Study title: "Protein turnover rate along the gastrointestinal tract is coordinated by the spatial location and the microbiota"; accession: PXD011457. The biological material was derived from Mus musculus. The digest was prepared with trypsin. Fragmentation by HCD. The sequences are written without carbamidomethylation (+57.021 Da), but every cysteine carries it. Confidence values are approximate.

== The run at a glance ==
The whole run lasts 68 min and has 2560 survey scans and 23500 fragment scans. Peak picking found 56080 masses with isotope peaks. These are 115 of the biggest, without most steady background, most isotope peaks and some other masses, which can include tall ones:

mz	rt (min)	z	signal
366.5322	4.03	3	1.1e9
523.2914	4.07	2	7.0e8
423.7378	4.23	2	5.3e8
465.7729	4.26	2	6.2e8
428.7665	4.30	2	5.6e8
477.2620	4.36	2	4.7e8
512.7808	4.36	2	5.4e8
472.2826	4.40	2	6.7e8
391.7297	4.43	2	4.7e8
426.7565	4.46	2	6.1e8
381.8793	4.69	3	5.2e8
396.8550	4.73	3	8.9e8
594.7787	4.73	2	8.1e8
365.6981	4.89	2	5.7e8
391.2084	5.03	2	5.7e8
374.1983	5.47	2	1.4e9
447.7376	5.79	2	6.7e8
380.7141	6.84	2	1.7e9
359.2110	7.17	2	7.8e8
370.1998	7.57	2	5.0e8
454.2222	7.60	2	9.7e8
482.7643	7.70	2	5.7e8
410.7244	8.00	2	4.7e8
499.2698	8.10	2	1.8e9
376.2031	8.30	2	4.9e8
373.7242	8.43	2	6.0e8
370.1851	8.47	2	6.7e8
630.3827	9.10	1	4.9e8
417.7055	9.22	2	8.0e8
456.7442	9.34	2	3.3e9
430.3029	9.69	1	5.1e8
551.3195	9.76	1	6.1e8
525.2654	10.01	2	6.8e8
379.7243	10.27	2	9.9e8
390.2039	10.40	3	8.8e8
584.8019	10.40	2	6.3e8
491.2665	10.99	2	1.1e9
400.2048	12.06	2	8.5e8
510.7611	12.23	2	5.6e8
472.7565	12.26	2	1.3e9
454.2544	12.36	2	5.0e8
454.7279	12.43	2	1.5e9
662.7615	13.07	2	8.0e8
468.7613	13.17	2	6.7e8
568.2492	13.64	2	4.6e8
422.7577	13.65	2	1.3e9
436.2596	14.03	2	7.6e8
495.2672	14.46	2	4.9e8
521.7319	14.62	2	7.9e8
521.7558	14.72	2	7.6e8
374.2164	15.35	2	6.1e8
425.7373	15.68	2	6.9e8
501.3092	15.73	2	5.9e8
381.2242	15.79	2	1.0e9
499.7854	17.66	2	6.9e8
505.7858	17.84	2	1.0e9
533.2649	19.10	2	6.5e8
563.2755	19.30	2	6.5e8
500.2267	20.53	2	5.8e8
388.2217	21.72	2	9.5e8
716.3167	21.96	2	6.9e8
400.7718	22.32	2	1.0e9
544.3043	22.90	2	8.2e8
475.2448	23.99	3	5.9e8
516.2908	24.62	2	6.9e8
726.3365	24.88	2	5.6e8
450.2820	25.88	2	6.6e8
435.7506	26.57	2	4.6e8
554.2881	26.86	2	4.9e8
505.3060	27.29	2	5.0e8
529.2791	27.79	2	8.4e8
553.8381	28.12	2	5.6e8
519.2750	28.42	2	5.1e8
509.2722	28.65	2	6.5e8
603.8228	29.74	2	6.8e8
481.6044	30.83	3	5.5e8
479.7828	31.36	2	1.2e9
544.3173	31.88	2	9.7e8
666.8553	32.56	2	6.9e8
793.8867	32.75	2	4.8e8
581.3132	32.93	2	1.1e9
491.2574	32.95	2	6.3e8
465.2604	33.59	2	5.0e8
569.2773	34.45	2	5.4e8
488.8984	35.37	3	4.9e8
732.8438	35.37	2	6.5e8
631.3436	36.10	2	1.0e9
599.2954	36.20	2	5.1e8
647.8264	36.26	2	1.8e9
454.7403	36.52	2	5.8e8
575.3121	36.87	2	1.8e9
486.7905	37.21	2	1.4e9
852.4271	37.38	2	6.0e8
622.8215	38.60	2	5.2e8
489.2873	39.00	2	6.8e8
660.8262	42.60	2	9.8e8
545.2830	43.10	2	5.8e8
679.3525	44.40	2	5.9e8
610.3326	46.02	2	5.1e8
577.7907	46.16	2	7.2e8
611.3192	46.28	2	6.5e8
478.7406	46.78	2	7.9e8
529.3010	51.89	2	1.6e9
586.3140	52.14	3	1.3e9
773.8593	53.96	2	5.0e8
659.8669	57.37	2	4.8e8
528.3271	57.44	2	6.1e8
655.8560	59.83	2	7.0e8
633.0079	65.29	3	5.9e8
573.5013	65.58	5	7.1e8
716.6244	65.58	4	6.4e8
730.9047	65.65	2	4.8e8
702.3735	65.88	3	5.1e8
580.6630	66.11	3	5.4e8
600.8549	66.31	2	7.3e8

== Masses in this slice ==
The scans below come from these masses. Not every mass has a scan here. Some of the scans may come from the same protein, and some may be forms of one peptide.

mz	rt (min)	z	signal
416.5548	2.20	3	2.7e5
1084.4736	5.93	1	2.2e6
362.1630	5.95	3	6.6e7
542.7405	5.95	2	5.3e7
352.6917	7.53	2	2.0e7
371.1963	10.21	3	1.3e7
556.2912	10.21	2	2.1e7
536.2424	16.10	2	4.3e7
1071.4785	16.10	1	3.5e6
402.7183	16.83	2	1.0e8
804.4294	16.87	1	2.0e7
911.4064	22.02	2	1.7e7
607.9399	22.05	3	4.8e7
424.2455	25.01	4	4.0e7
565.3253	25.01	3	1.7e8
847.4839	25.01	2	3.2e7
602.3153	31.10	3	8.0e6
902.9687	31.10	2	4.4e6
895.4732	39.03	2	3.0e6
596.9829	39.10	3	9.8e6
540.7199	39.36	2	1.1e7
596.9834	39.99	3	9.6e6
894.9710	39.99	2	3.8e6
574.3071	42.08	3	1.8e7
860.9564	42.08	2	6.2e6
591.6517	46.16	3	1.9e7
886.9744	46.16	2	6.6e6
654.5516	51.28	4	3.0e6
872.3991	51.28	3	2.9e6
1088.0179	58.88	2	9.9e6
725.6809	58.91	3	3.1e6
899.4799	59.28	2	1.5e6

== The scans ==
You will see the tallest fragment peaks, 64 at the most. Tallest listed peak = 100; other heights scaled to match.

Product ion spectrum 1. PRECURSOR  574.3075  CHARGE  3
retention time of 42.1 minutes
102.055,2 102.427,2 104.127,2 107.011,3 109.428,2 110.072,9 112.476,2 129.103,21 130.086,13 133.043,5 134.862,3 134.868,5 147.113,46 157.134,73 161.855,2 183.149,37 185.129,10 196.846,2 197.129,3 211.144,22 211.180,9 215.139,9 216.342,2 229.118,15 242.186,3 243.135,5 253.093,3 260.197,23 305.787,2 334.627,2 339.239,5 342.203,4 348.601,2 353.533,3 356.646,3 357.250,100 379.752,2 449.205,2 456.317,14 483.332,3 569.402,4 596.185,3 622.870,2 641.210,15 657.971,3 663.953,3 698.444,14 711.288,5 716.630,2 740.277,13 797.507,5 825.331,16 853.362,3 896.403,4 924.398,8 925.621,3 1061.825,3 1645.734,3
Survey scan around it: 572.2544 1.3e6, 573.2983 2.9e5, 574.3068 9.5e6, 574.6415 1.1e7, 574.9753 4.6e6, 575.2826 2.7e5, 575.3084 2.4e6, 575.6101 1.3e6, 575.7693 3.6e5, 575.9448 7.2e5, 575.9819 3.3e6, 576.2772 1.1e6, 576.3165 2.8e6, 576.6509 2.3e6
Best candidate: AICNHDNVVEIVPLK
Posterior probability: 99%
Protein: Mucin-2 (Muc2, Q80Z19)
Matched peaks: E immonium = 102.055 | H immonium = 110.072 | y1-H2O = 129.103 | y1-NH3 = 130.086 | C(cam) immonium = 133.043 | y1 = 147.113 | a2 = 157.134 | int(PL-CO) = 183.149 | b2 = 185.129 | int(VP) = 197.129 | int(PL) = 211.144 | int(EI-CO) = 215.139 | int(VE) = 229.118 | y2-H2O = 242.186 | int(EI) = 243.135 | int(HD) = 253.093 | y2 = 260.197 | y3-H2O = 339.239 | int(VEI) = 342.203 | y3 = 357.250 | y4 = 456.317 | y5 = 569.402 | y6 = 698.444 | b6 = 711.288 | y7 = 797.507 | b7 = 825.331 | a8 = 896.403 | b8 = 924.398

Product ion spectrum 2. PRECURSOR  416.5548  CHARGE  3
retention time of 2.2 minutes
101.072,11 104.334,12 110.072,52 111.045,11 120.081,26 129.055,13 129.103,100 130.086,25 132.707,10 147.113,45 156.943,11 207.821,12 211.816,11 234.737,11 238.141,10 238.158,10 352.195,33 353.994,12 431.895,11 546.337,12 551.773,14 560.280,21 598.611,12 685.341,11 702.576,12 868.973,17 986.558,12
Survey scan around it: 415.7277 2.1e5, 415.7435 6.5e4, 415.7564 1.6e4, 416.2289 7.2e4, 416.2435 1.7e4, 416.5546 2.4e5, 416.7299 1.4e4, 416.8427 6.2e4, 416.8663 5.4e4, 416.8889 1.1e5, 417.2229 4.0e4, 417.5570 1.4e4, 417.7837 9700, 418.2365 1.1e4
Best candidate: not identified

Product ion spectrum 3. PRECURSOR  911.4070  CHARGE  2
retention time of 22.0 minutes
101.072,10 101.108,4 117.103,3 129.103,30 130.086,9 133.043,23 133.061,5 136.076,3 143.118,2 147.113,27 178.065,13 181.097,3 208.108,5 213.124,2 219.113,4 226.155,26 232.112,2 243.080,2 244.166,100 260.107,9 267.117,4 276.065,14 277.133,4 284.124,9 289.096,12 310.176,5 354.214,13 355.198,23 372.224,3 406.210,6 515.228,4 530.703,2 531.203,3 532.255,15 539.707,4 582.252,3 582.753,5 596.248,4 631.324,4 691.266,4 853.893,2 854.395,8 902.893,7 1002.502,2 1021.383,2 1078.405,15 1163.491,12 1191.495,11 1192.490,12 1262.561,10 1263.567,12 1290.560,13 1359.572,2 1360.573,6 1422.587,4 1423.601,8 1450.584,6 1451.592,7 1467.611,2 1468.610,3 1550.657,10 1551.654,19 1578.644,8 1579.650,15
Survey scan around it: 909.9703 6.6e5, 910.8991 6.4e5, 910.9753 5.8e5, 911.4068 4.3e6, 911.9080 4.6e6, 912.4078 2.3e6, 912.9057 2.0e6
Best candidate: DCVCREGGSGIVCQPK
Posterior probability: 99%
Protein: Mucin-2 (Muc2, Q80Z19)
Matched peaks: Q immonium = 101.072 | K immonium = 101.108 | y1-H2O = 129.103 | y1-NH3 = 130.086 | C(cam) immonium = 133.043 | y1 = 147.113 | y2-H2O = 226.155 | int(CV-CO) = 232.112 | y2 = 244.166 | int(CV) = 260.107 | b2 = 276.065 | int(CQ) = 289.096 | y3-H2O = 354.214 | y3-NH3 = 355.198 | y3 = 372.224 | y4-NH3 = 515.228 | b10-H2O 2+ = 530.703 | y4 = 532.255 | b10 2+ = 539.707 | b11 2+ = 596.248 | y5 = 631.324 | b5 = 691.266 | y15 2+ = 853.893 | parent-NH3 2+ = 902.893 | y10 = 1002.502 | b9 = 1021.383 | b10 = 1078.405 | a11 = 1163.491 | b11 = 1191.495 | b11 isotope = 1192.490 | a12 = 1262.561 | a12 isotope = 1263.567 | b12 = 1290.560 | a13 = 1422.587 | b13 = 1450.584 | b13 isotope = 1451.592 | a14 = 1550.657 | a14 isotope = 1551.654 | b14 = 1578.644

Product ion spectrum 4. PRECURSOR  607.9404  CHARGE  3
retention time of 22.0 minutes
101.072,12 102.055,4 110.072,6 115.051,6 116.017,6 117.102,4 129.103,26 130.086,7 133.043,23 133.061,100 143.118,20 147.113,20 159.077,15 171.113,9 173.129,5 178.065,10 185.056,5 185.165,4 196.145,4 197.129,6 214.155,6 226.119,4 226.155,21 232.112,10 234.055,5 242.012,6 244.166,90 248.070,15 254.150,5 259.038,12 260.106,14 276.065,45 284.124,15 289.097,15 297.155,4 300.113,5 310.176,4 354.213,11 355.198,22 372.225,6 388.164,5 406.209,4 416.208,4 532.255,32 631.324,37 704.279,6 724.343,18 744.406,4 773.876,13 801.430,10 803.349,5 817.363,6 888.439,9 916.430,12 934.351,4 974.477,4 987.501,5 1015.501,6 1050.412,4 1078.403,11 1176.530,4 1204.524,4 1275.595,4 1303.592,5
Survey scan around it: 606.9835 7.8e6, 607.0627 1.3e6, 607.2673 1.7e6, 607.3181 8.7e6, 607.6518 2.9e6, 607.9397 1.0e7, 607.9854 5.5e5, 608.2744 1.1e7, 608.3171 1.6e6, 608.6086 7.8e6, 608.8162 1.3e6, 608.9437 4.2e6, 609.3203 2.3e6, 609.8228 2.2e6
The same neutral mass as scan 3, in a different charge state and at about the same time. The peaks in common include scan 3's b2, b10, y1, y2, y3, y4 and y5.
Best candidate: DCVCREGGSGIVCQPK
Posterior probability: 99%
Protein: Mucin-2 (Muc2, Q80Z19)
Matched peaks: Q immonium = 101.072 | E immonium = 102.055 | int(GG) = 115.051 | y1-H2O = 129.103 | y1-NH3 = 130.086 | C(cam) immonium = 133.043 | int(GI-CO) = 143.118 | y1 = 147.113 | int(GI) = 171.113 | int(QP) = 226.119 | y2-H2O = 226.155 | int(CV-CO) = 232.112 | y2 = 244.166 | a2 = 248.070 | int(CV) = 260.106 | b2 = 276.065 | int(CQ) = 289.097 | y3-H2O = 354.213 | y3-NH3 = 355.198 | y3 = 372.225 | int(VCQ) = 388.164 | int(VCR) = 416.208 | y4 = 532.255 | y5 = 631.324 | y13 2+ = 724.343 | y6 = 744.406 | y14 2+ = 773.876 | y7 = 801.430 | b8 = 934.351 | a10 = 1050.412 | b10 = 1078.403

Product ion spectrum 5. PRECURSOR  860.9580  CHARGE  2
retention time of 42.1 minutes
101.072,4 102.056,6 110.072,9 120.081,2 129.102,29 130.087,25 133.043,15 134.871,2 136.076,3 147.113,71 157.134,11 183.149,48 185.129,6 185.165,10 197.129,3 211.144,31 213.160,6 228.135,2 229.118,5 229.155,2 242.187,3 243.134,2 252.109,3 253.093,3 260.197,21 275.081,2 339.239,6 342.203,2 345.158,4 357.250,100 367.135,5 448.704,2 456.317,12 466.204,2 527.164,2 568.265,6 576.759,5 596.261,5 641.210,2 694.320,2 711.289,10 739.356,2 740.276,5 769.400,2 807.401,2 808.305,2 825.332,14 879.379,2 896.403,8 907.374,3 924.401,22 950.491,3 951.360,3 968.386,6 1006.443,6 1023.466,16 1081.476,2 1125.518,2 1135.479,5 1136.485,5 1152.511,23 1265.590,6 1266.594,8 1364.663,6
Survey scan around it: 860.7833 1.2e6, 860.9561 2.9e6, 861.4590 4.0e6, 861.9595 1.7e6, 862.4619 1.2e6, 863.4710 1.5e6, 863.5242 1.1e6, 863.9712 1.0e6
Same neutral mass as scan 1, at another charge and at about the same time. The peaks in common include that scan's b2, b6, b7, b8, y1, y2, y3 and y4.
Best candidate: AICNHDNVVEIVPLK
Posterior probability: 99%
Protein: Mucin-2 (Muc2, Q80Z19)
Matched peaks: E immonium = 102.056 | H immonium = 110.072 | y1-H2O = 129.102 | y1-NH3 = 130.087 | C(cam) immonium = 133.043 | y1 = 147.113 | a2 = 157.134 | int(PL-CO) = 183.149 | b2 = 185.129 | int(IV-CO) = 185.165 | int(VP) = 197.129 | int(PL) = 211.144 | int(IV) = 213.160 | int(VE) = 229.118 | y2-H2O = 242.187 | int(EI) = 243.134 | int(NH) = 252.109 | int(HD) = 253.093 | y2 = 260.197 | int(CN) = 275.081 | y3-H2O = 339.239 | int(VEI) = 342.203 | b3 = 345.158 | y3 = 357.250 | int(NHD) = 367.135 | y4 = 456.317 | int(HDNV) = 466.204 | int(CNHD) = 527.164 | a5 = 568.265 | b10 2+ = 576.759 | b5 = 596.261 | b6 = 711.289 | b7-NH3 = 808.305 | b7 = 825.332 | a8 = 896.403 | b8-NH3 = 907.374 | b8 = 924.401 | b9-NH3 = 1006.443 | b9 = 1023.466 | b10-NH3 = 1135.479 | b10-NH3 isotope = 1136.485 | b10 = 1152.511 | b11 = 1265.590 | b11 isotope = 1266.594 | b12 = 1364.663

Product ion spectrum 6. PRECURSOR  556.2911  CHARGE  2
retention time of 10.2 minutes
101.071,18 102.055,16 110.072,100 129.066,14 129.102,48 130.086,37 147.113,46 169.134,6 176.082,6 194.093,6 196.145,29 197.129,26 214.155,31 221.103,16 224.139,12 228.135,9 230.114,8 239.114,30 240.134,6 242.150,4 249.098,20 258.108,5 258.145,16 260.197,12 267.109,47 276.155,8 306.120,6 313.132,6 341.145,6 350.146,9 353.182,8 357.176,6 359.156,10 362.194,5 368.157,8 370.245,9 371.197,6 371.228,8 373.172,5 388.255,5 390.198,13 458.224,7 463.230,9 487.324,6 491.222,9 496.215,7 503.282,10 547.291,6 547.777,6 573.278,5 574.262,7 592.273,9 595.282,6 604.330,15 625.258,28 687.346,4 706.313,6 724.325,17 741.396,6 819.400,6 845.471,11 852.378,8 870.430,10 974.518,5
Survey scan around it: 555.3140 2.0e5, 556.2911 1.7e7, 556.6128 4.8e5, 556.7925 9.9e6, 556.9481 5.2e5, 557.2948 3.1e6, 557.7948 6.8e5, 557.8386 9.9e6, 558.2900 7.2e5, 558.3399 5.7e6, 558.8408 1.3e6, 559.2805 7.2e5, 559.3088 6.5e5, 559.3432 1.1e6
Best candidate: HETQEVQIK
Posterior probability: 99%
Protein: Mucin-2 (Muc2, Q80Z19)
Matched peaks: Q immonium = 101.071 | E immonium = 102.055 | H immonium = 110.072 | y1-H2O = 129.102 | y1-NH3 = 130.086 | y1 = 147.113 | int(QI-CO) = 214.155 | int(VQ) = 228.135 | int(TQ) = 230.114 | a2 = 239.114 | int(QI) = 242.150 | b2-H2O = 249.098 | int(QE) = 258.108 | y2 = 260.197 | b2 = 267.109 | b5 2+ = 313.132 | int(ETQ-H2O) = 341.145 | b3-H2O = 350.146 | int(QEV) = 357.176 | int(ETQ) = 359.156 | b3 = 368.157 | y3-H2O = 370.245 | y3-NH3 = 371.228 | y3 = 388.255 | int(TQEV) = 458.224 | y4 = 487.324 | b4 = 496.215 | parent-H2O 2+ = 547.291 | parent-NH3 2+ = 547.777 | b5 = 625.258 | b6-H2O = 706.313 | b6 = 724.325 | y7 = 845.471 | b7 = 852.378 | y8 = 974.518

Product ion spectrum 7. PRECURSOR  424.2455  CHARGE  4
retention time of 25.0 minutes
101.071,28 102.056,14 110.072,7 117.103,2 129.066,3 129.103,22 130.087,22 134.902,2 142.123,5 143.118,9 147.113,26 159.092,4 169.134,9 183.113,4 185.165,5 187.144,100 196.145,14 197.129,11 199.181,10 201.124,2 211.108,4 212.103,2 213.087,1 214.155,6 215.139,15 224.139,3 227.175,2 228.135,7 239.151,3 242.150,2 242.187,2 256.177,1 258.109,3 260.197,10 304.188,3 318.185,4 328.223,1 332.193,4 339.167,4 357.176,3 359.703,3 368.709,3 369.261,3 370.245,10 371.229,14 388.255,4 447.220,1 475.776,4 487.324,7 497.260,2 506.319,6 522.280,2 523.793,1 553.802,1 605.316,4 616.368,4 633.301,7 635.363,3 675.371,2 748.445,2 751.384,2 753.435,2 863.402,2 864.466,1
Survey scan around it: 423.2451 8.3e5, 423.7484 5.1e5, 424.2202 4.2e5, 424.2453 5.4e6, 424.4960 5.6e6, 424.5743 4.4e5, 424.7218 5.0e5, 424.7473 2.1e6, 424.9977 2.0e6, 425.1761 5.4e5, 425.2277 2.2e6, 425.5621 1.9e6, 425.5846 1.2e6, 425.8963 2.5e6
Against scan 6, this peptide measures about 582.39 Da heavier. The peaks in common include scan 6's y1, y2, y3 and y4.
Best candidate: TLIVRHETQEVQIK
Posterior probability: 99%
Protein: Mucin-2 (Muc2, Q80Z19)
Matched peaks: Q immonium = 101.071 | E immonium = 102.056 | H immonium = 110.072 | y1-H2O = 129.103 | y1-NH3 = 130.087 | y1 = 147.113 | a2 = 187.144 | b2-H2O = 197.129 | int(LI-CO) = 199.181 | int(QI-CO) = 214.155 | b2 = 215.139 | int(LI) = 227.175 | int(VQ) = 228.135 | int(QI) = 242.150 | y2-H2O = 242.187 | int(VR) = 256.177 | int(QE) = 258.109 | y2 = 260.197 | b3 = 328.223 | int(QEV-H2O) = 339.167 | int(QEV) = 357.176 | int(IVR) = 369.261 | y3-H2O = 370.245 | y3-NH3 = 371.229 | y3 = 388.255 | b8 2+ = 475.776 | y4 = 487.324 | int(IVRH) = 506.319 | int(VRHE) = 522.280 | y5 = 616.368

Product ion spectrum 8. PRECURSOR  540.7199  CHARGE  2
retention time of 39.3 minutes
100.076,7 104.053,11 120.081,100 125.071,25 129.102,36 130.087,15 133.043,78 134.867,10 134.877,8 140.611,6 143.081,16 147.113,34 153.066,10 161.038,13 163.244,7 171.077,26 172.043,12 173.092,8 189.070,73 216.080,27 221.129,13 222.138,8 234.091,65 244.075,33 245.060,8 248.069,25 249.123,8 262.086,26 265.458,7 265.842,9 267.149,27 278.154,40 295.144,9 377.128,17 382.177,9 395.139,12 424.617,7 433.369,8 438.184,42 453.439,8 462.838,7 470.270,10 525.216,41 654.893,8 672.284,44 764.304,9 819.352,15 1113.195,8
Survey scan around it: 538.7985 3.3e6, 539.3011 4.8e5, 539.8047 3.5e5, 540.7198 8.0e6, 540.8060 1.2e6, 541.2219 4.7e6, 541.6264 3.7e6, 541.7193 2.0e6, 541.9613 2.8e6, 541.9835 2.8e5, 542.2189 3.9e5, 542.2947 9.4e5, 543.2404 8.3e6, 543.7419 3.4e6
Best candidate: CTFFSCMK
Posterior probability: 99%
Protein: Mucin-2 (Muc2, Q80Z19)
Matched peaks: M immonium = 104.053 | F immonium = 120.081 | y1-H2O = 129.102 | y1-NH3 = 130.087 | a1 = 133.043 | y1 = 147.113 | int(TF-CO) = 221.129 | a2 = 234.091 | b2-H2O = 244.075 | int(SC) = 248.069 | int(TF) = 249.123 | b2 = 262.086 | int(FF-CO) = 267.149 | y2 = 278.154 | int(FF) = 295.144 | int(FSC-H2O) = 377.128 | int(FFS) = 382.177 | int(FSC) = 395.139 | y3 = 438.184 | y4 = 525.216 | y5 = 672.284 | y6 = 819.352

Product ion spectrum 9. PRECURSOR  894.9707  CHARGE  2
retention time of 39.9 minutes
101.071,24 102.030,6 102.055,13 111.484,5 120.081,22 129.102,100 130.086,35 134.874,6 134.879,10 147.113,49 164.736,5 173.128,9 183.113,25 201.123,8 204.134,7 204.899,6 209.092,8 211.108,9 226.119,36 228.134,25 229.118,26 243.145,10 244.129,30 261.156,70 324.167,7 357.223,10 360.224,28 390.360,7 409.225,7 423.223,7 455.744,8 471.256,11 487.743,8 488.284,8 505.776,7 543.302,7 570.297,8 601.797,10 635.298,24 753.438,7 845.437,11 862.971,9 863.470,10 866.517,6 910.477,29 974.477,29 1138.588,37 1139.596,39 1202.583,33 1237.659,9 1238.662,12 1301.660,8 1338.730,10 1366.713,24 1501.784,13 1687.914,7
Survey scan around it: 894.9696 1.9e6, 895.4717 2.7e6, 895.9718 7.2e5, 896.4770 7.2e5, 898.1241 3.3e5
Best candidate: TVRM(ox)MPIEVEVQVNK
Posterior probability: 90%
Competing matches: TVRMM(ox)PIEVEVQVNK, 5%
Protein: Mucin-2 (Muc2, Q80Z19)
Matched peaks (first sequence): Q immonium = 101.071 | E immonium = 102.055 | y1-H2O = 129.102 | y1-NH3 = 130.086 | y1 = 147.113 | a2 = 173.128 | b2-H2O = 183.113 | b2 = 201.123 | int(EV-H2O) = 211.108 | int(VQ) = 228.134 | int(EV) = 229.118 | y2-H2O = 243.145 | y2-NH3 = 244.129 | y2 = 261.156 | b3 = 357.223 | y3 = 360.224 | b7 2+ = 423.223 | y4-NH3 = 471.256 | b8 2+ = 487.743 | y4 = 488.284 | b10 2+ = 601.797 | b5 = 635.298 | b7 = 845.437 | parent-CH4SO 2+ = 862.971 | parent-CH4SO 2+ isotope = 863.470 | b8-CH4SO = 910.477 | b8 = 974.477 | b10-CH4SO = 1138.588 | b10-CH4SO isotope = 1139.596 | b10 = 1202.583 | b11-CH4SO = 1237.659 | b11-CH4SO isotope = 1238.662 | b11 = 1301.660

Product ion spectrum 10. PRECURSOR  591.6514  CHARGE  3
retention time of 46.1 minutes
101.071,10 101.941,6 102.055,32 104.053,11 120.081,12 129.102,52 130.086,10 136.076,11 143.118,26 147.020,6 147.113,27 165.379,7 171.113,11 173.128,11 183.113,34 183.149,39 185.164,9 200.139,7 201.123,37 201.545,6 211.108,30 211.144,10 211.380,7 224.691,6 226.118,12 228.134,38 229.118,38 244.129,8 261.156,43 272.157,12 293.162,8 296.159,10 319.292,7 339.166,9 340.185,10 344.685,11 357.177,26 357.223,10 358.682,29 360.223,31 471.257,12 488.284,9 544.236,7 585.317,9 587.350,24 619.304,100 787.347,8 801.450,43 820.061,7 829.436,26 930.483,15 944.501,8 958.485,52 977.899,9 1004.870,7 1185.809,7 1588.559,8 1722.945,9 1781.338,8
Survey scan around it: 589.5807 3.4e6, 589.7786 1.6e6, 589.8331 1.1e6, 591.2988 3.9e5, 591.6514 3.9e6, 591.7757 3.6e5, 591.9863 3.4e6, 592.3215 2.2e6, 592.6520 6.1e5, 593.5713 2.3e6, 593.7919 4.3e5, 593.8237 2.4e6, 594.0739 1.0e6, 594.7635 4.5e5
Relative to scan 9, this peptide measures about 15.99 Da lighter. Shared peaks include scan 9's b2, b3, y1, y2, y3 and y4. Shifted by that mass: scan 9's b5 to 619.304, b7 to 829.436, b8 to 958.485.
Best candidate: TVRMMPIEVEVQVNK
Posterior probability: 99%
Protein: Mucin-2 (Muc2, Q80Z19)
Matched peaks: Q immonium = 101.071 | E immonium = 102.055 | M immonium = 104.053 | y1-H2O = 129.102 | y1-NH3 = 130.086 | y1 = 147.113 | a2 = 173.128 | b2-H2O = 183.113 | int(PI-CO) = 183.149 | int(VQ-CO) = 200.139 | b2 = 201.123 | int(EV-H2O) = 211.108 | int(PI) = 211.144 | int(VQ) = 228.134 | int(EV) = 229.118 | y2-NH3 = 244.129 | y2 = 261.156 | int(EVQ-H2O) = 339.166 | int(PIE) = 340.185 | int(EVQ) = 357.177 | b3 = 357.223 | b6 2+ = 358.682 | y3 = 360.223 | y4-NH3 = 471.257 | y4 = 488.284 | y5 = 587.350 | b5 = 619.304 | a7 = 801.450 | b7 = 829.436 | a8 = 930.483 | y8 = 944.501 | b8 = 958.485

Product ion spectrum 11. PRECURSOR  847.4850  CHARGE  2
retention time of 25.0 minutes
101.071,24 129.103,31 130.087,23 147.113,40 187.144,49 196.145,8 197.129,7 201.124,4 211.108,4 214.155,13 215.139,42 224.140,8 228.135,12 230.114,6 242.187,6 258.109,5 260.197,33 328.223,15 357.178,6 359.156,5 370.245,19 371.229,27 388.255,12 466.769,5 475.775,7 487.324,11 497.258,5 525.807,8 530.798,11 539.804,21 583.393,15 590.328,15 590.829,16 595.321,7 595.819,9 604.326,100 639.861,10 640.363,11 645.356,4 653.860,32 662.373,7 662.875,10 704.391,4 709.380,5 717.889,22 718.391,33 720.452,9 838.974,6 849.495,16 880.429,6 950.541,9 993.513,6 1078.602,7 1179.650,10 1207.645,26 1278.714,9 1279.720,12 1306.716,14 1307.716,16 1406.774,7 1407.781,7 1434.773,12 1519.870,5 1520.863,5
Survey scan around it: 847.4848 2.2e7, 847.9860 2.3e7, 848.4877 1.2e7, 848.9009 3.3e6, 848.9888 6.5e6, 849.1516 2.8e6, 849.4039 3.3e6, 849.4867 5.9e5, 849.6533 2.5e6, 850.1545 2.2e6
The same neutral mass as scan 7, in a different charge state and at about the same time. Shared peaks include scan 7's b2, b3, b8 2+, y1, y2, y3 and y4.
Best candidate: TLIVRHETQEVQIK
Posterior probability: 99%
Protein: Mucin-2 (Muc2, Q80Z19)
Matched peaks: Q immonium = 101.071 | y1-H2O = 129.103 | y1-NH3 = 130.087 | y1 = 147.113 | a2 = 187.144 | b2-H2O = 197.129 | b2 = 215.139 | int(VQ) = 228.135 | int(TQ) = 230.114 | y2-H2O = 242.187 | int(QE) = 258.109 | y2 = 260.197 | b3 = 328.223 | int(QEV) = 357.178 | int(ETQ) = 359.156 | y3-H2O = 370.245 | y3-NH3 = 371.229 | y3 = 388.255 | b8-H2O 2+ = 466.769 | b8 2+ = 475.775 | y4 = 487.324 | b9-H2O 2+ = 530.798 | b9 2+ = 539.804 | b5 = 583.393 | b10-H2O 2+ = 595.321 | b10-H2O 2+ isotope = 595.819 | b10 2+ = 604.326 | b11 2+ = 653.860 | b12-NH3 2+ = 709.380 | b12 2+ = 717.889 | b12 2+ isotope = 718.391 | b6 = 720.452 | parent-NH3 2+ = 838.974 | b7 = 849.495 | b8 = 950.541 | b9 = 1078.602 | a10 = 1179.650 | b10 = 1207.645 | a11 = 1278.714 | a11 isotope = 1279.720 | b11 = 1306.716 | b11 isotope = 1307.716 | a12 = 1406.774 | a12 isotope = 1407.781 | b12 = 1434.773

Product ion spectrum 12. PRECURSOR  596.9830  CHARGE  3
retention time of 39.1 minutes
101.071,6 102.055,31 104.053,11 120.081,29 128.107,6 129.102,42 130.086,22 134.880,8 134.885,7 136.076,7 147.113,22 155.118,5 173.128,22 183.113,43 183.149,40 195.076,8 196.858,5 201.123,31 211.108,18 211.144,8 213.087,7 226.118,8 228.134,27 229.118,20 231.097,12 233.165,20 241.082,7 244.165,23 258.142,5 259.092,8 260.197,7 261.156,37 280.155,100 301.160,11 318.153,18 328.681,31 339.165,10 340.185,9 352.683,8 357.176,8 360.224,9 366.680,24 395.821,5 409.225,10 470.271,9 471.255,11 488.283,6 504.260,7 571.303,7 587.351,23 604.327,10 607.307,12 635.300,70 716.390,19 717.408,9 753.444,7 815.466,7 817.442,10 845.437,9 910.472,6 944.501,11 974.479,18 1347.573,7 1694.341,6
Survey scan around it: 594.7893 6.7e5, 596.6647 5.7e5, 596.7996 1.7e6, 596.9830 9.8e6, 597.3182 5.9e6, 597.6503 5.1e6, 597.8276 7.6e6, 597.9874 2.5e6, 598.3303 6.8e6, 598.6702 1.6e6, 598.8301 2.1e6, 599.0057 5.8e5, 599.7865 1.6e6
The same neutral mass as scan 9, at another charge. The peaks in common include scan 9's b2, b5, b7, b8, y1, y2, y3 and y4.
Best candidate: TVRM(ox)MPIEVEVQVNK
Posterior probability: 90%
Competing matches: TVRMM(ox)PIEVEVQVNK, 10%
Protein: Mucin-2 (Muc2, Q80Z19)
Matched peaks (first sequence): Q immonium = 101.071 | E immonium = 102.055 | M immonium = 104.053 | y1-H2O = 129.102 | y1-NH3 = 130.086 | y1 = 147.113 | a2 = 173.128 | b2-H2O = 183.113 | b2 = 201.123 | y2 = 261.156 | b5 2+ = 318.153 | int(EVQ-H2O) = 339.165 | int(PIE) = 340.185 | int(EVQ) = 357.176 | y3 = 360.224 | b6 2+ = 366.680 | y4-H2O = 470.271 | y4-NH3 = 471.255 | y4 = 488.283 | b4 = 504.260 | b5-CH4SO = 571.303 | y5 = 587.351 | a5 = 607.307 | b5 = 635.300 | y6 = 716.390 | y7 = 815.466 | a7 = 817.442 | b7 = 845.437 | y8 = 944.501 | b8 = 974.479

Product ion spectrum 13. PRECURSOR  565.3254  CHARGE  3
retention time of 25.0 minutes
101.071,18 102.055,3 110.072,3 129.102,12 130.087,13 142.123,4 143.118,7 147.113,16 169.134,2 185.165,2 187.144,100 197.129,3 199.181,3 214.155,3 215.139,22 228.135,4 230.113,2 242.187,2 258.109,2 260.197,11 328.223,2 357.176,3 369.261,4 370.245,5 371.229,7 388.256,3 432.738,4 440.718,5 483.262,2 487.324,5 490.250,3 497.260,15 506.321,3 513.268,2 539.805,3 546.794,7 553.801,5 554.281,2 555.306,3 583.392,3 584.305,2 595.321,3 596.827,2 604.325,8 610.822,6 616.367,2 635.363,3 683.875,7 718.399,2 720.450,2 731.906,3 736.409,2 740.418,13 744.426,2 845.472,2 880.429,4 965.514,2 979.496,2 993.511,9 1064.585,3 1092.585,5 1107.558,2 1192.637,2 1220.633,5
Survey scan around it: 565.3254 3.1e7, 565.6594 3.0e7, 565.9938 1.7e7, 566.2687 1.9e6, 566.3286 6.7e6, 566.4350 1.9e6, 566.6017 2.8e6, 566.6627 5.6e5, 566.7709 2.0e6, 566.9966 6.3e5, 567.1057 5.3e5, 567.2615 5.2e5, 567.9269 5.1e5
Same neutral mass as scan 11, at another charge and at about the same time. Recurring here: scan 11's b5, b6, b9 2+, b10 2+, y1, y2, y3 and y4.
Best candidate: TLIVRHETQEVQIK
Posterior probability: 99%
Protein: Mucin-2 (Muc2, Q80Z19)
Matched peaks: Q immonium = 101.071 | E immonium = 102.055 | H immonium = 110.072 | y1-H2O = 129.102 | y1-NH3 = 130.087 | y1 = 147.113 | a2 = 187.144 | b2-H2O = 197.129 | b2 = 215.139 | int(VQ) = 228.135 | int(TQ) = 230.113 | y2-H2O = 242.187 | int(QE) = 258.109 | y2 = 260.197 | b3 = 328.223 | int(QEV) = 357.176 | int(IVR) = 369.261 | y3-H2O = 370.245 | y3-NH3 = 371.229 | y3 = 388.256 | y4 = 487.324 | int(IVRH) = 506.321 | b9 2+ = 539.805 | b5 = 583.392 | b10-H2O 2+ = 595.321 | b10 2+ = 604.325 | y5 = 616.367 | y11 2+ = 683.875 | b6 = 720.450 | y12-NH3 2+ = 731.906 | y12 2+ = 740.418 | y6 = 744.426 | y7 = 845.472

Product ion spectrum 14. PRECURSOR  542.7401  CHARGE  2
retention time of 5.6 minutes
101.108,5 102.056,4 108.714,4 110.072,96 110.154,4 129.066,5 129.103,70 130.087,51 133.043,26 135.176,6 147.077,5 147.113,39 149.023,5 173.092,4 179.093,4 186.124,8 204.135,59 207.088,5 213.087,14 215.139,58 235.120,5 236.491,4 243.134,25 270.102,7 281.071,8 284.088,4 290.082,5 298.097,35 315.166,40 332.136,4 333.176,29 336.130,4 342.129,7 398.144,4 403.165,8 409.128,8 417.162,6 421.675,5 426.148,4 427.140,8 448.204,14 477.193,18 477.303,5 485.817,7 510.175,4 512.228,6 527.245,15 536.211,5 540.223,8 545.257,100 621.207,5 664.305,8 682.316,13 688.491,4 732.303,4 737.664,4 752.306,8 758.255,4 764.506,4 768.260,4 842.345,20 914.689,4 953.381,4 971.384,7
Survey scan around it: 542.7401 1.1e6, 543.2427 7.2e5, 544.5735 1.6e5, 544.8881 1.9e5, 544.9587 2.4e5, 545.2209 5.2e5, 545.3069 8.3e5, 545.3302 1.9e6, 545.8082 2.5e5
Best candidate: IECHPDEGK
Posterior probability: 99%
Protein: Mucin-2 (Muc2, Q80Z19)
Matched peaks: K immonium = 101.108 | E immonium = 102.056 | H immonium = 110.072 | y1-H2O = 129.103 | y1-NH3 = 130.087 | C(cam) immonium = 133.043 | y1 = 147.113 | y2-H2O = 186.124 | y2 = 204.135 | int(PD) = 213.087 | a2 = 215.139 | int(HP) = 235.120 | b2 = 243.134 | int(CH-CO) = 270.102 | int(EC) = 290.082 | int(CH) = 298.097 | y3-H2O = 315.166 | y3 = 333.176 | int(PDE) = 342.129 | b3 = 403.165 | int(ECH-H2O) = 409.128 | y7 2+ = 421.675 | int(ECH) = 427.140 | y4 = 448.204 | y8-H2O 2+ = 477.193 | int(CHPD) = 510.175 | a4 = 512.228 | y5-H2O = 527.245 | b4 = 540.223 | y5 = 545.257 | y6-H2O = 664.305 | y6 = 682.316 | b6 = 752.306 | y7 = 842.345 | y8-H2O = 953.381 | y8 = 971.384

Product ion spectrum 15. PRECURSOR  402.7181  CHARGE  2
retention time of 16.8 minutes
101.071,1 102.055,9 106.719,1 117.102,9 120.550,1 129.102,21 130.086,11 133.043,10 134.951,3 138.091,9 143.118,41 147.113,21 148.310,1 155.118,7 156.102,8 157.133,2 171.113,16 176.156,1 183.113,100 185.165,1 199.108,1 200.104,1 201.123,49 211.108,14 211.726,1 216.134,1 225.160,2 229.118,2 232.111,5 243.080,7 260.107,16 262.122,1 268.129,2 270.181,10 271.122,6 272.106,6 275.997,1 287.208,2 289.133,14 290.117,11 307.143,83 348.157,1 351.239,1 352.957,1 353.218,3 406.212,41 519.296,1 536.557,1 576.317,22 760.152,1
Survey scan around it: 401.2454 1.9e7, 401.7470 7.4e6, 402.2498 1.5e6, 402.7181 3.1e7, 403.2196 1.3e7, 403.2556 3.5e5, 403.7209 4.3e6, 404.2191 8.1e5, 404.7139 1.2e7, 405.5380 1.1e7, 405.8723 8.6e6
Best candidate: EVGLVCK
Posterior probability: 99%
Protein: Mucin-2 (Muc2, Q80Z19)
Matched peaks: a1 = 102.055 | y1-H2O = 129.102 | y1-NH3 = 130.086 | C(cam) immonium = 133.043 | int(GL-CO) = 143.118 | y1 = 147.113 | int(GL) = 171.113 | a2 = 201.123 | b2-H2O = 211.108 | b2 = 229.118 | int(VC-CO) = 232.111 | int(VC) = 260.107 | b3-H2O = 268.129 | int(VGL) = 270.181 | y2-H2O = 289.133 | y2-NH3 = 290.117 | y2 = 307.143 | y3 = 406.212 | y4 = 519.296 | y5 = 576.317

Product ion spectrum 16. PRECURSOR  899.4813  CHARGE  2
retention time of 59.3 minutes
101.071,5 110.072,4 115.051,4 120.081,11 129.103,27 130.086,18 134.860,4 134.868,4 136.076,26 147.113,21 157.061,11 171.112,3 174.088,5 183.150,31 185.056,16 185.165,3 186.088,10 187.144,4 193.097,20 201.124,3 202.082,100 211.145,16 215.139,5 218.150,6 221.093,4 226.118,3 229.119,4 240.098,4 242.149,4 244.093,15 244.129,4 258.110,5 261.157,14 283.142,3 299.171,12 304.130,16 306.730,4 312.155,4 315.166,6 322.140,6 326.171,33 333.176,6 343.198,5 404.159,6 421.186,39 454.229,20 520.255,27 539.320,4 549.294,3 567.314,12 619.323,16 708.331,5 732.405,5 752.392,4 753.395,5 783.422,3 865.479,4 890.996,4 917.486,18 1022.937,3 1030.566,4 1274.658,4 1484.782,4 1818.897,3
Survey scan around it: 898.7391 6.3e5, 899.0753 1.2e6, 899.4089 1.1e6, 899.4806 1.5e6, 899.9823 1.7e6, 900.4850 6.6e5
Best candidate: SNIPLDQLGQIVVCNK
Posterior probability: 99%
Protein: Mucin-2 (Muc2, Q80Z19)
Matched peaks: Q immonium = 101.071 | y1-H2O = 129.103 | y1-NH3 = 130.086 | y1 = 147.113 | int(LG) = 171.112 | a2 = 174.088 | int(IP-CO) = 183.150 | b2-NH3 = 185.056 | int(GQ) = 186.088 | int(LD-CO) = 201.124 | b2 = 202.082 | int(IP) = 211.145 | int(LD) = 229.119 | int(QL) = 242.149 | int(DQ) = 244.093 | y2-NH3 = 244.129 | y2 = 261.157 | int(QLG) = 299.171 | b3 = 315.166 | int(PLD) = 326.171 | y3-NH3 = 404.159 | y3 = 421.186 | int(PLDQ) = 454.229 | y4 = 520.255 | int(PLDQL) = 567.314 | y5 = 619.323 | y6 = 732.405 | y8 = 917.486 | y9 = 1030.566

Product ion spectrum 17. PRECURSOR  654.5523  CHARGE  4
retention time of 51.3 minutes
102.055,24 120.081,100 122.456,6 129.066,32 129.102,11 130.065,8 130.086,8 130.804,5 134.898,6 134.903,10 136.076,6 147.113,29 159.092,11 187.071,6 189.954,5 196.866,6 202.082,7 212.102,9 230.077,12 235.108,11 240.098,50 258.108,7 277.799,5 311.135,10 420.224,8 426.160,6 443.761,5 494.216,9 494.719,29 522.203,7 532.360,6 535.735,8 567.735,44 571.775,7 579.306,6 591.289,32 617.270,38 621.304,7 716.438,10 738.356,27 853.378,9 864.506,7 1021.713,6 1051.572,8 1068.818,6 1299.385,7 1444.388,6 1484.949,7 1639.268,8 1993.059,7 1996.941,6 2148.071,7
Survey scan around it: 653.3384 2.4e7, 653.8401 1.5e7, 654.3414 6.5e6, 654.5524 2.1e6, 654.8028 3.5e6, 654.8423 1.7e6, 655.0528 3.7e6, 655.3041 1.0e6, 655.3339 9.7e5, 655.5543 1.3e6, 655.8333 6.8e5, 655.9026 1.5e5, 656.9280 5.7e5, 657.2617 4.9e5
Best candidate: NDFTTRDHM(ox)VVTSELDFGNSWK
Posterior probability: 90%
Protein: Mucin-2 (Muc2, Q80Z19)
Matched peaks: E immonium = 102.055 | F immonium = 120.081 | y1-H2O = 129.102 | y1-NH3 = 130.086 | y1 = 147.113 | W immonium = 159.092 | a2 = 202.082 | b2 = 230.077 | y3 = 420.224 | b8 2+ = 494.216 | b9 2+ = 567.735 | y5 = 591.289 | b10 2+ = 617.270 | y6 = 738.356 | y7 = 853.378

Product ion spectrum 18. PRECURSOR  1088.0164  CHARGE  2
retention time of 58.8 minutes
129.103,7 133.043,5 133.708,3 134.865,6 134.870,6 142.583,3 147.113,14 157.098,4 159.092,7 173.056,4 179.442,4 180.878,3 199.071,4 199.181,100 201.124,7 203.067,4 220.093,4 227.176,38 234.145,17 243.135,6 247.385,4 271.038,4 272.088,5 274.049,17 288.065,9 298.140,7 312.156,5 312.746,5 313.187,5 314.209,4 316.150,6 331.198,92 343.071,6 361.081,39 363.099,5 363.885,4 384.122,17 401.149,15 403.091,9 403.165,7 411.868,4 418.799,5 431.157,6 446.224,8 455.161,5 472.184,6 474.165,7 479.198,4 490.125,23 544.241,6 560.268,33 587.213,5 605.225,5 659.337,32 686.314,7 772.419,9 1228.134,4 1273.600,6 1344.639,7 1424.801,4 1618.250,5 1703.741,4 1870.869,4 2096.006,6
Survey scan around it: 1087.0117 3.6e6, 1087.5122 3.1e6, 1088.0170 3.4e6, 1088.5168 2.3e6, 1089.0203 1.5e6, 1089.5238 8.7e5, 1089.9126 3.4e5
Best candidate: IISDCEIAADEWLVNDPSK
Posterior probability: 99%
Protein: Mucin-2 (Muc2, Q80Z19)
Matched peaks: y1-H2O = 129.103 | C(cam) immonium = 133.043 | y1 = 147.113 | W immonium = 159.092 | a2 = 199.181 | int(IS) = 201.124 | int(SD) = 203.067 | b2 = 227.176 | y2 = 234.145 | int(EI) = 243.135 | int(ISD-H2O) = 298.140 | y3-H2O = 313.187 | b3 = 314.209 | int(ISD) = 316.150 | y3 = 331.198 | int(SDC) = 363.099 | int(CEI) = 403.165 | int(DEW) = 431.157 | y4 = 446.224 | int(DEWL) = 544.241 | y5 = 560.268 | y6 = 659.337 | y7 = 772.419 | y11 = 1273.600 | y12 = 1344.639

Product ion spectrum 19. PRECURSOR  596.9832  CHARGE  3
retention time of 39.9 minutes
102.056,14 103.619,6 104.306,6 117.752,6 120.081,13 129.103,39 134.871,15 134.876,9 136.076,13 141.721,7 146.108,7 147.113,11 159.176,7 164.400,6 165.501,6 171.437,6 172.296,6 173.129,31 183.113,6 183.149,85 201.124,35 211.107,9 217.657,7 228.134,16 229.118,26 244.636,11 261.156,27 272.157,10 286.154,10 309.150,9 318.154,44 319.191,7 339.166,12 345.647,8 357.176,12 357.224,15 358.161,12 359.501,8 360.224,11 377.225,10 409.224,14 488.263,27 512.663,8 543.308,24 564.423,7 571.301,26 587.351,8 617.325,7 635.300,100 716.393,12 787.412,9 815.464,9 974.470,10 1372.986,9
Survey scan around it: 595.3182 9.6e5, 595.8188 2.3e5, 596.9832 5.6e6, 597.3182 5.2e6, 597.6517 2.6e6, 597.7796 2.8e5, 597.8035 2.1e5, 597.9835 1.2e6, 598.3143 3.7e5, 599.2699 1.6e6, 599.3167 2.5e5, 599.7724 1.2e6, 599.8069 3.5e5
The same precursor as scan 12. A modification may sit on another residue here, which would move the fragments between the two sites. Recurring here: scan 12's b5 2+, b8, y1, y2, y3, y5, y6 and y7.
Best candidate: TVRMM(ox)PIEVEVQVNK
Posterior probability: 95%
Protein: Mucin-2 (Muc2, Q80Z19)
Matched peaks: E immonium = 102.056 | y1-H2O = 129.103 | y1 = 147.113 | a2 = 173.129 | b2-H2O = 183.113 | b2 = 201.124 | int(EV-H2O) = 211.107 | int(VQ) = 228.134 | int(EV) = 229.118 | b4 2+ = 244.636 | y2 = 261.156 | b5-H2O 2+ = 309.150 | b5 2+ = 318.154 | int(EVQ-H2O) = 339.166 | int(EVQ) = 357.176 | b3 = 357.224 | int(EVE) = 358.161 | y3 = 360.224 | b4 = 488.263 | b5-CH4SO = 571.301 | y5 = 587.351 | b5 = 635.300 | y6 = 716.393 | y7 = 815.464 | b8 = 974.470

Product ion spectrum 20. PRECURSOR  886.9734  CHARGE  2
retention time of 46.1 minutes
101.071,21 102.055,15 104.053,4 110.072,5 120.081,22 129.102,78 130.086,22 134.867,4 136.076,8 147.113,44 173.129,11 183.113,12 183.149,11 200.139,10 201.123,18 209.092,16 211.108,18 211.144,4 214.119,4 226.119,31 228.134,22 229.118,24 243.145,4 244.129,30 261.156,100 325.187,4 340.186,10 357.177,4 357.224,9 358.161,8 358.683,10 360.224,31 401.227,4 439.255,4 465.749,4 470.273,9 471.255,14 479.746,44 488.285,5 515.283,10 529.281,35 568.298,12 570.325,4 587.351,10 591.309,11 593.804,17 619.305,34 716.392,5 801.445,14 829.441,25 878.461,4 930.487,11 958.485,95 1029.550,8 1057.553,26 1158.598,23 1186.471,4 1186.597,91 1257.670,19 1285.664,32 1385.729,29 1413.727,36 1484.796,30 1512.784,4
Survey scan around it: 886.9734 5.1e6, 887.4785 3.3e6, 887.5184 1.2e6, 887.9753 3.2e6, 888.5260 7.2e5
Same neutral mass as scan 10, at another charge and at about the same time. Shared peaks include scan 10's b5, b7, b8, y1, y2, y3, y4 and y5.
Best candidate: TVRMMPIEVEVQVNK
Posterior probability: 99%
Protein: Mucin-2 (Muc2, Q80Z19)
Matched peaks: Q immonium = 101.071 | E immonium = 102.055 | M immonium = 104.053 | y1-H2O = 129.102 | y1-NH3 = 130.086 | y1 = 147.113 | a2 = 173.129 | b2-H2O = 183.113 | int(PI-CO) = 183.149 | int(VQ-CO) = 200.139 | b2 = 201.123 | int(EV-H2O) = 211.108 | int(PI) = 211.144 | int(VN) = 214.119 | int(VQ) = 228.134 | int(EV) = 229.118 | y2-H2O = 243.145 | y2-NH3 = 244.129 | y2 = 261.156 | int(PIE) = 340.186 | int(EVQ) = 357.177 | b3 = 357.224 | int(EVE) = 358.161 | y3 = 360.224 | int(PIEV) = 439.255 | y4-H2O = 470.273 | y4-NH3 = 471.255 | b8 2+ = 479.746 | y4 = 488.285 | b9 2+ = 529.281 | int(PIEVE) = 568.298 | y5-NH3 = 570.325 | y5 = 587.351 | a5 = 591.309 | b10 2+ = 593.804 | b5 = 619.305 | y6 = 716.392 | a7 = 801.445 | b7 = 829.441 | parent-NH3 2+ = 878.461 | a8 = 930.487 | b8 = 958.485 | b9 = 1057.553 | a10 = 1158.598 | b10 = 1186.597 | a11 = 1257.670 | b11 = 1285.664 | a12 = 1385.729 | b12 = 1413.727 | a13 = 1484.796 | b13 = 1512.784

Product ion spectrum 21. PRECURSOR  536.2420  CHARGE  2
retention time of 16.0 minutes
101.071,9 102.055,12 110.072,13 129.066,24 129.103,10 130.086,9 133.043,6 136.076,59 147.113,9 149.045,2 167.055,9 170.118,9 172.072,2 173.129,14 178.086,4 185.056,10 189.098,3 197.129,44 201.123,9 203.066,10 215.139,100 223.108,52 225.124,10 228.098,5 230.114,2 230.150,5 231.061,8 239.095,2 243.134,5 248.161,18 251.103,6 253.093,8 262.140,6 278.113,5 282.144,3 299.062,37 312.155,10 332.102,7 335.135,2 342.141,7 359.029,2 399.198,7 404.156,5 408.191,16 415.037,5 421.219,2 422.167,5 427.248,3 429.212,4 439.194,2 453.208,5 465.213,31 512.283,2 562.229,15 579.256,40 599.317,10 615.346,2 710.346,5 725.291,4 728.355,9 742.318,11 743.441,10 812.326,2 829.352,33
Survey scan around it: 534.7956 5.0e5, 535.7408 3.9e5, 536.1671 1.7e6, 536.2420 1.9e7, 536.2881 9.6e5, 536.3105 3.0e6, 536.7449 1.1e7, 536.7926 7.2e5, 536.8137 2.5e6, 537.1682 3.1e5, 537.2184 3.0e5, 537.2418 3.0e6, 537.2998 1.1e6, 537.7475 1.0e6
Best candidate: EISYNGCTK
Posterior probability: 99%
Protein: Mucin-2 (Muc2, Q80Z19)
Matched peaks: a1 = 102.055 | y1-H2O = 129.103 | y1-NH3 = 130.086 | C(cam) immonium = 133.043 | Y immonium = 136.076 | y1 = 147.113 | int(NG) = 172.072 | int(IS-CO) = 173.129 | int(IS) = 201.123 | a2 = 215.139 | int(SY-CO) = 223.108 | b2-H2O = 225.124 | y2-H2O = 230.150 | b2 = 243.134 | y2 = 248.161 | int(SY) = 251.103 | int(YN) = 278.113 | b3-H2O = 312.155 | int(NGC) = 332.102 | int(YNG) = 335.135 | y3 = 408.191 | int(SYNG) = 422.167 | y4 = 465.213 | y5-NH3 = 562.229 | y5 = 579.256 | y6-NH3 = 725.291 | y6 = 742.318 | y7-NH3 = 812.326 | y7 = 829.352

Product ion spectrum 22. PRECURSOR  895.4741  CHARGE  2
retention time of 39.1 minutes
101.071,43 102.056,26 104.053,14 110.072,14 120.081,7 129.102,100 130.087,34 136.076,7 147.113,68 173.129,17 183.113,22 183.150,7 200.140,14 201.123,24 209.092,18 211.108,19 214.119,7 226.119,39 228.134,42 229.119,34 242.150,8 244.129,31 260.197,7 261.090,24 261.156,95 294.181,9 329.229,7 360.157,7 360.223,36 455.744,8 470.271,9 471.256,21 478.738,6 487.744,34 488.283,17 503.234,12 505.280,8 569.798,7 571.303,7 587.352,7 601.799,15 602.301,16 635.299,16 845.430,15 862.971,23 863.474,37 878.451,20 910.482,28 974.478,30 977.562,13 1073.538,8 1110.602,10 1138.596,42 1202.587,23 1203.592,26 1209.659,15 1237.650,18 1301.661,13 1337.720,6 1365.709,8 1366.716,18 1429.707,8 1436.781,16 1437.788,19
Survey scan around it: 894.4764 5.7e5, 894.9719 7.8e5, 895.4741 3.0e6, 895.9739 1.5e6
Best candidate: TVRM(ox)MPIEVEVQVNK via the M+1 peak
Posterior probability: 95%
Protein: Mucin-2 (Muc2, Q80Z19)
Matched peaks: Q immonium = 101.071 | E immonium = 102.056 | M immonium = 104.053 | y1-H2O = 129.102 | y1-NH3 = 130.087 | y1 = 147.113 | a2 = 173.129 | b2-H2O = 183.113 | int(VQ-CO) = 200.140 | b2 = 201.123 | int(EV-H2O) = 211.108 | int(VN) = 214.119 | int(VQ) = 228.134 | int(EV) = 229.119 | y2-NH3 = 244.129 | y2 = 261.156 | a3 = 329.229 | y3 = 360.223 | y4-H2O = 470.271 | y4-NH3 = 471.256 | b8-H2O 2+ = 478.738 | b8 2+ = 487.744 | y4 = 488.283 | b5-CH4SO = 571.303 | y5 = 587.352 | b10 2+ = 601.799 | b10 2+ isotope = 602.301 | b5 = 635.299 | b7 = 845.430 | parent-CH4SO 2+ = 862.971 | parent-CH4SO 2+ isotope = 863.474 | b8-CH4SO = 910.482 | b8 = 974.478 | b9 = 1073.538 | b10-CH4SO = 1138.596 | b10 = 1202.587 | b10 isotope = 1203.592 | b11 = 1301.661 | b12 = 1429.707

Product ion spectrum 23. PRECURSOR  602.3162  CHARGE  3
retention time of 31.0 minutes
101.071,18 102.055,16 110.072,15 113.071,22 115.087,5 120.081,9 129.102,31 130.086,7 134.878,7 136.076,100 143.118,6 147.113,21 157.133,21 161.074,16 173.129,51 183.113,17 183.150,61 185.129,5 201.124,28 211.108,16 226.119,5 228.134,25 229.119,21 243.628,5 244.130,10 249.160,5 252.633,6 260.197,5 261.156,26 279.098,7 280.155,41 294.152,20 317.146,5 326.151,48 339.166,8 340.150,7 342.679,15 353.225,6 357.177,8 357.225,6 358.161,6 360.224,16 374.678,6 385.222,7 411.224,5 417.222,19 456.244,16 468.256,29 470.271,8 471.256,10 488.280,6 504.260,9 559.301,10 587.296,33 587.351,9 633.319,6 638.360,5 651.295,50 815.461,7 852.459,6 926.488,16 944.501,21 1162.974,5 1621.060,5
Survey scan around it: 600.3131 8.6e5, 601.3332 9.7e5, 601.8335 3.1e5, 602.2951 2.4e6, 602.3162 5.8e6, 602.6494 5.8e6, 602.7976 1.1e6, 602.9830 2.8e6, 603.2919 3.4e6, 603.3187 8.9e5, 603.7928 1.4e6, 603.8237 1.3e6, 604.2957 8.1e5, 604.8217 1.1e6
Relative to scan 19, this peptide measures about 16.00 Da heavier. Recurring here: that scan's b2, b3, y1, y2, y3, y5 and y7. Shifted by that mass, divided by the ion's charge: that scan's b4 to 504.260, b4 2+ to 252.633, b5 to 651.295, b5 2+ to 326.151.
Best candidate: TVRM(ox)M(ox)PIEVEVQVNK
Posterior probability: 99%
Protein: Mucin-2 (Muc2, Q80Z19)
Matched peaks: Q immonium = 101.071 | E immonium = 102.055 | y1-H2O = 129.102 | y1-NH3 = 130.086 | y1 = 147.113 | a2 = 173.129 | b2-H2O = 183.113 | b2 = 201.124 | b4-H2O 2+ = 243.628 | y2-NH3 = 244.130 | b4 2+ = 252.633 | y2 = 261.156 | b5-H2O 2+ = 317.146 | b5 2+ = 326.151 | int(EVQ-H2O) = 339.166 | int(EVE-H2O) = 340.150 | int(EVQ) = 357.177 | b3 = 357.225 | int(EVE) = 358.161 | y3 = 360.224 | b6 2+ = 374.678 | int(VEVQ) = 456.244 | y4-H2O = 470.271 | y4-NH3 = 471.256 | y4 = 488.280 | b4 = 504.260 | b5-CH4SO = 587.296 | y5 = 587.351 | b5 = 651.295 | y7 = 815.461 | y8-H2O = 926.488 | y8 = 944.501

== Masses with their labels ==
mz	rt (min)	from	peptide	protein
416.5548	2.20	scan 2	unlabelled	-
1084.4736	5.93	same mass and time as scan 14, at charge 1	IECHPDEGK	Muc2
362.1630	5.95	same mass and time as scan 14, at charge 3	IECHPDEGK	Muc2
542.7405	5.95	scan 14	IECHPDEGK	Muc2
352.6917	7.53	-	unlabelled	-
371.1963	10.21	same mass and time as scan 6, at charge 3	HETQEVQIK	Muc2
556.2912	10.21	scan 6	HETQEVQIK	Muc2
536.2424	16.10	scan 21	EISYNGCTK	Muc2
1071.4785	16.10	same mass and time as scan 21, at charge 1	EISYNGCTK	Muc2
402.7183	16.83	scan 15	EVGLVCK	Muc2
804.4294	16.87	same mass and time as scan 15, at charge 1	EVGLVCK	Muc2
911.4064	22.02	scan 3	DCVCREGGSGIVCQPK	Muc2
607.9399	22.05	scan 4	DCVCREGGSGIVCQPK	Muc2
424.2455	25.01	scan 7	TLIVRHETQEVQIK	Muc2
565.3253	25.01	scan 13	TLIVRHETQEVQIK	Muc2
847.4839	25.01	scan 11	TLIVRHETQEVQIK	Muc2
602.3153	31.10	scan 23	TVRM(ox)M(ox)PIEVEVQVNK	Muc2
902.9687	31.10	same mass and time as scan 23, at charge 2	TVRM(ox)M(ox)PIEVEVQVNK	Muc2
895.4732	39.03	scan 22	TVRM(ox)MPIEVEVQVNK via the M+1 peak	Muc2
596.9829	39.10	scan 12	TVRM(ox)MPIEVEVQVNK (site uncertain)	Muc2
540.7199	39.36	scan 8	CTFFSCMK	Muc2
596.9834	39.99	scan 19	TVRMM(ox)PIEVEVQVNK	Muc2
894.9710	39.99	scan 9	TVRM(ox)MPIEVEVQVNK (site uncertain)	Muc2
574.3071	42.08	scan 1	AICNHDNVVEIVPLK	Muc2
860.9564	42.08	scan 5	AICNHDNVVEIVPLK	Muc2
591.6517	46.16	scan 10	TVRMMPIEVEVQVNK	Muc2
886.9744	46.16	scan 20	TVRMMPIEVEVQVNK	Muc2
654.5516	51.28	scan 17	NDFTTRDHM(ox)VVTSELDFGNSWK	Muc2
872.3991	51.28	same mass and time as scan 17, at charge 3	NDFTTRDHM(ox)VVTSELDFGNSWK	Muc2
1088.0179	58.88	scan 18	IISDCEIAADEWLVNDPSK	Muc2
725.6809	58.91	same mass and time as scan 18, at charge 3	IISDCEIAADEWLVNDPSK	Muc2
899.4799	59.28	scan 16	SNIPLDQLGQIVVCNK	Muc2

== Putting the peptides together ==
- Scans 1, 3, 4, 5, 6, 7, 8, 9, 10, 11, 12, 13, 14, 15, 16, 17, 18, 19, 20, 21, 22 and 23: 12 peptides of Mucin-2 (Muc2, Q80Z19). These scans cover residues 999-1020, 1217-1225, 2919-2941, 3834-3848, 3939-3967, 4041-4059, 4233-4248, 4416-4423 and 4479-4487 of its 4576 residues.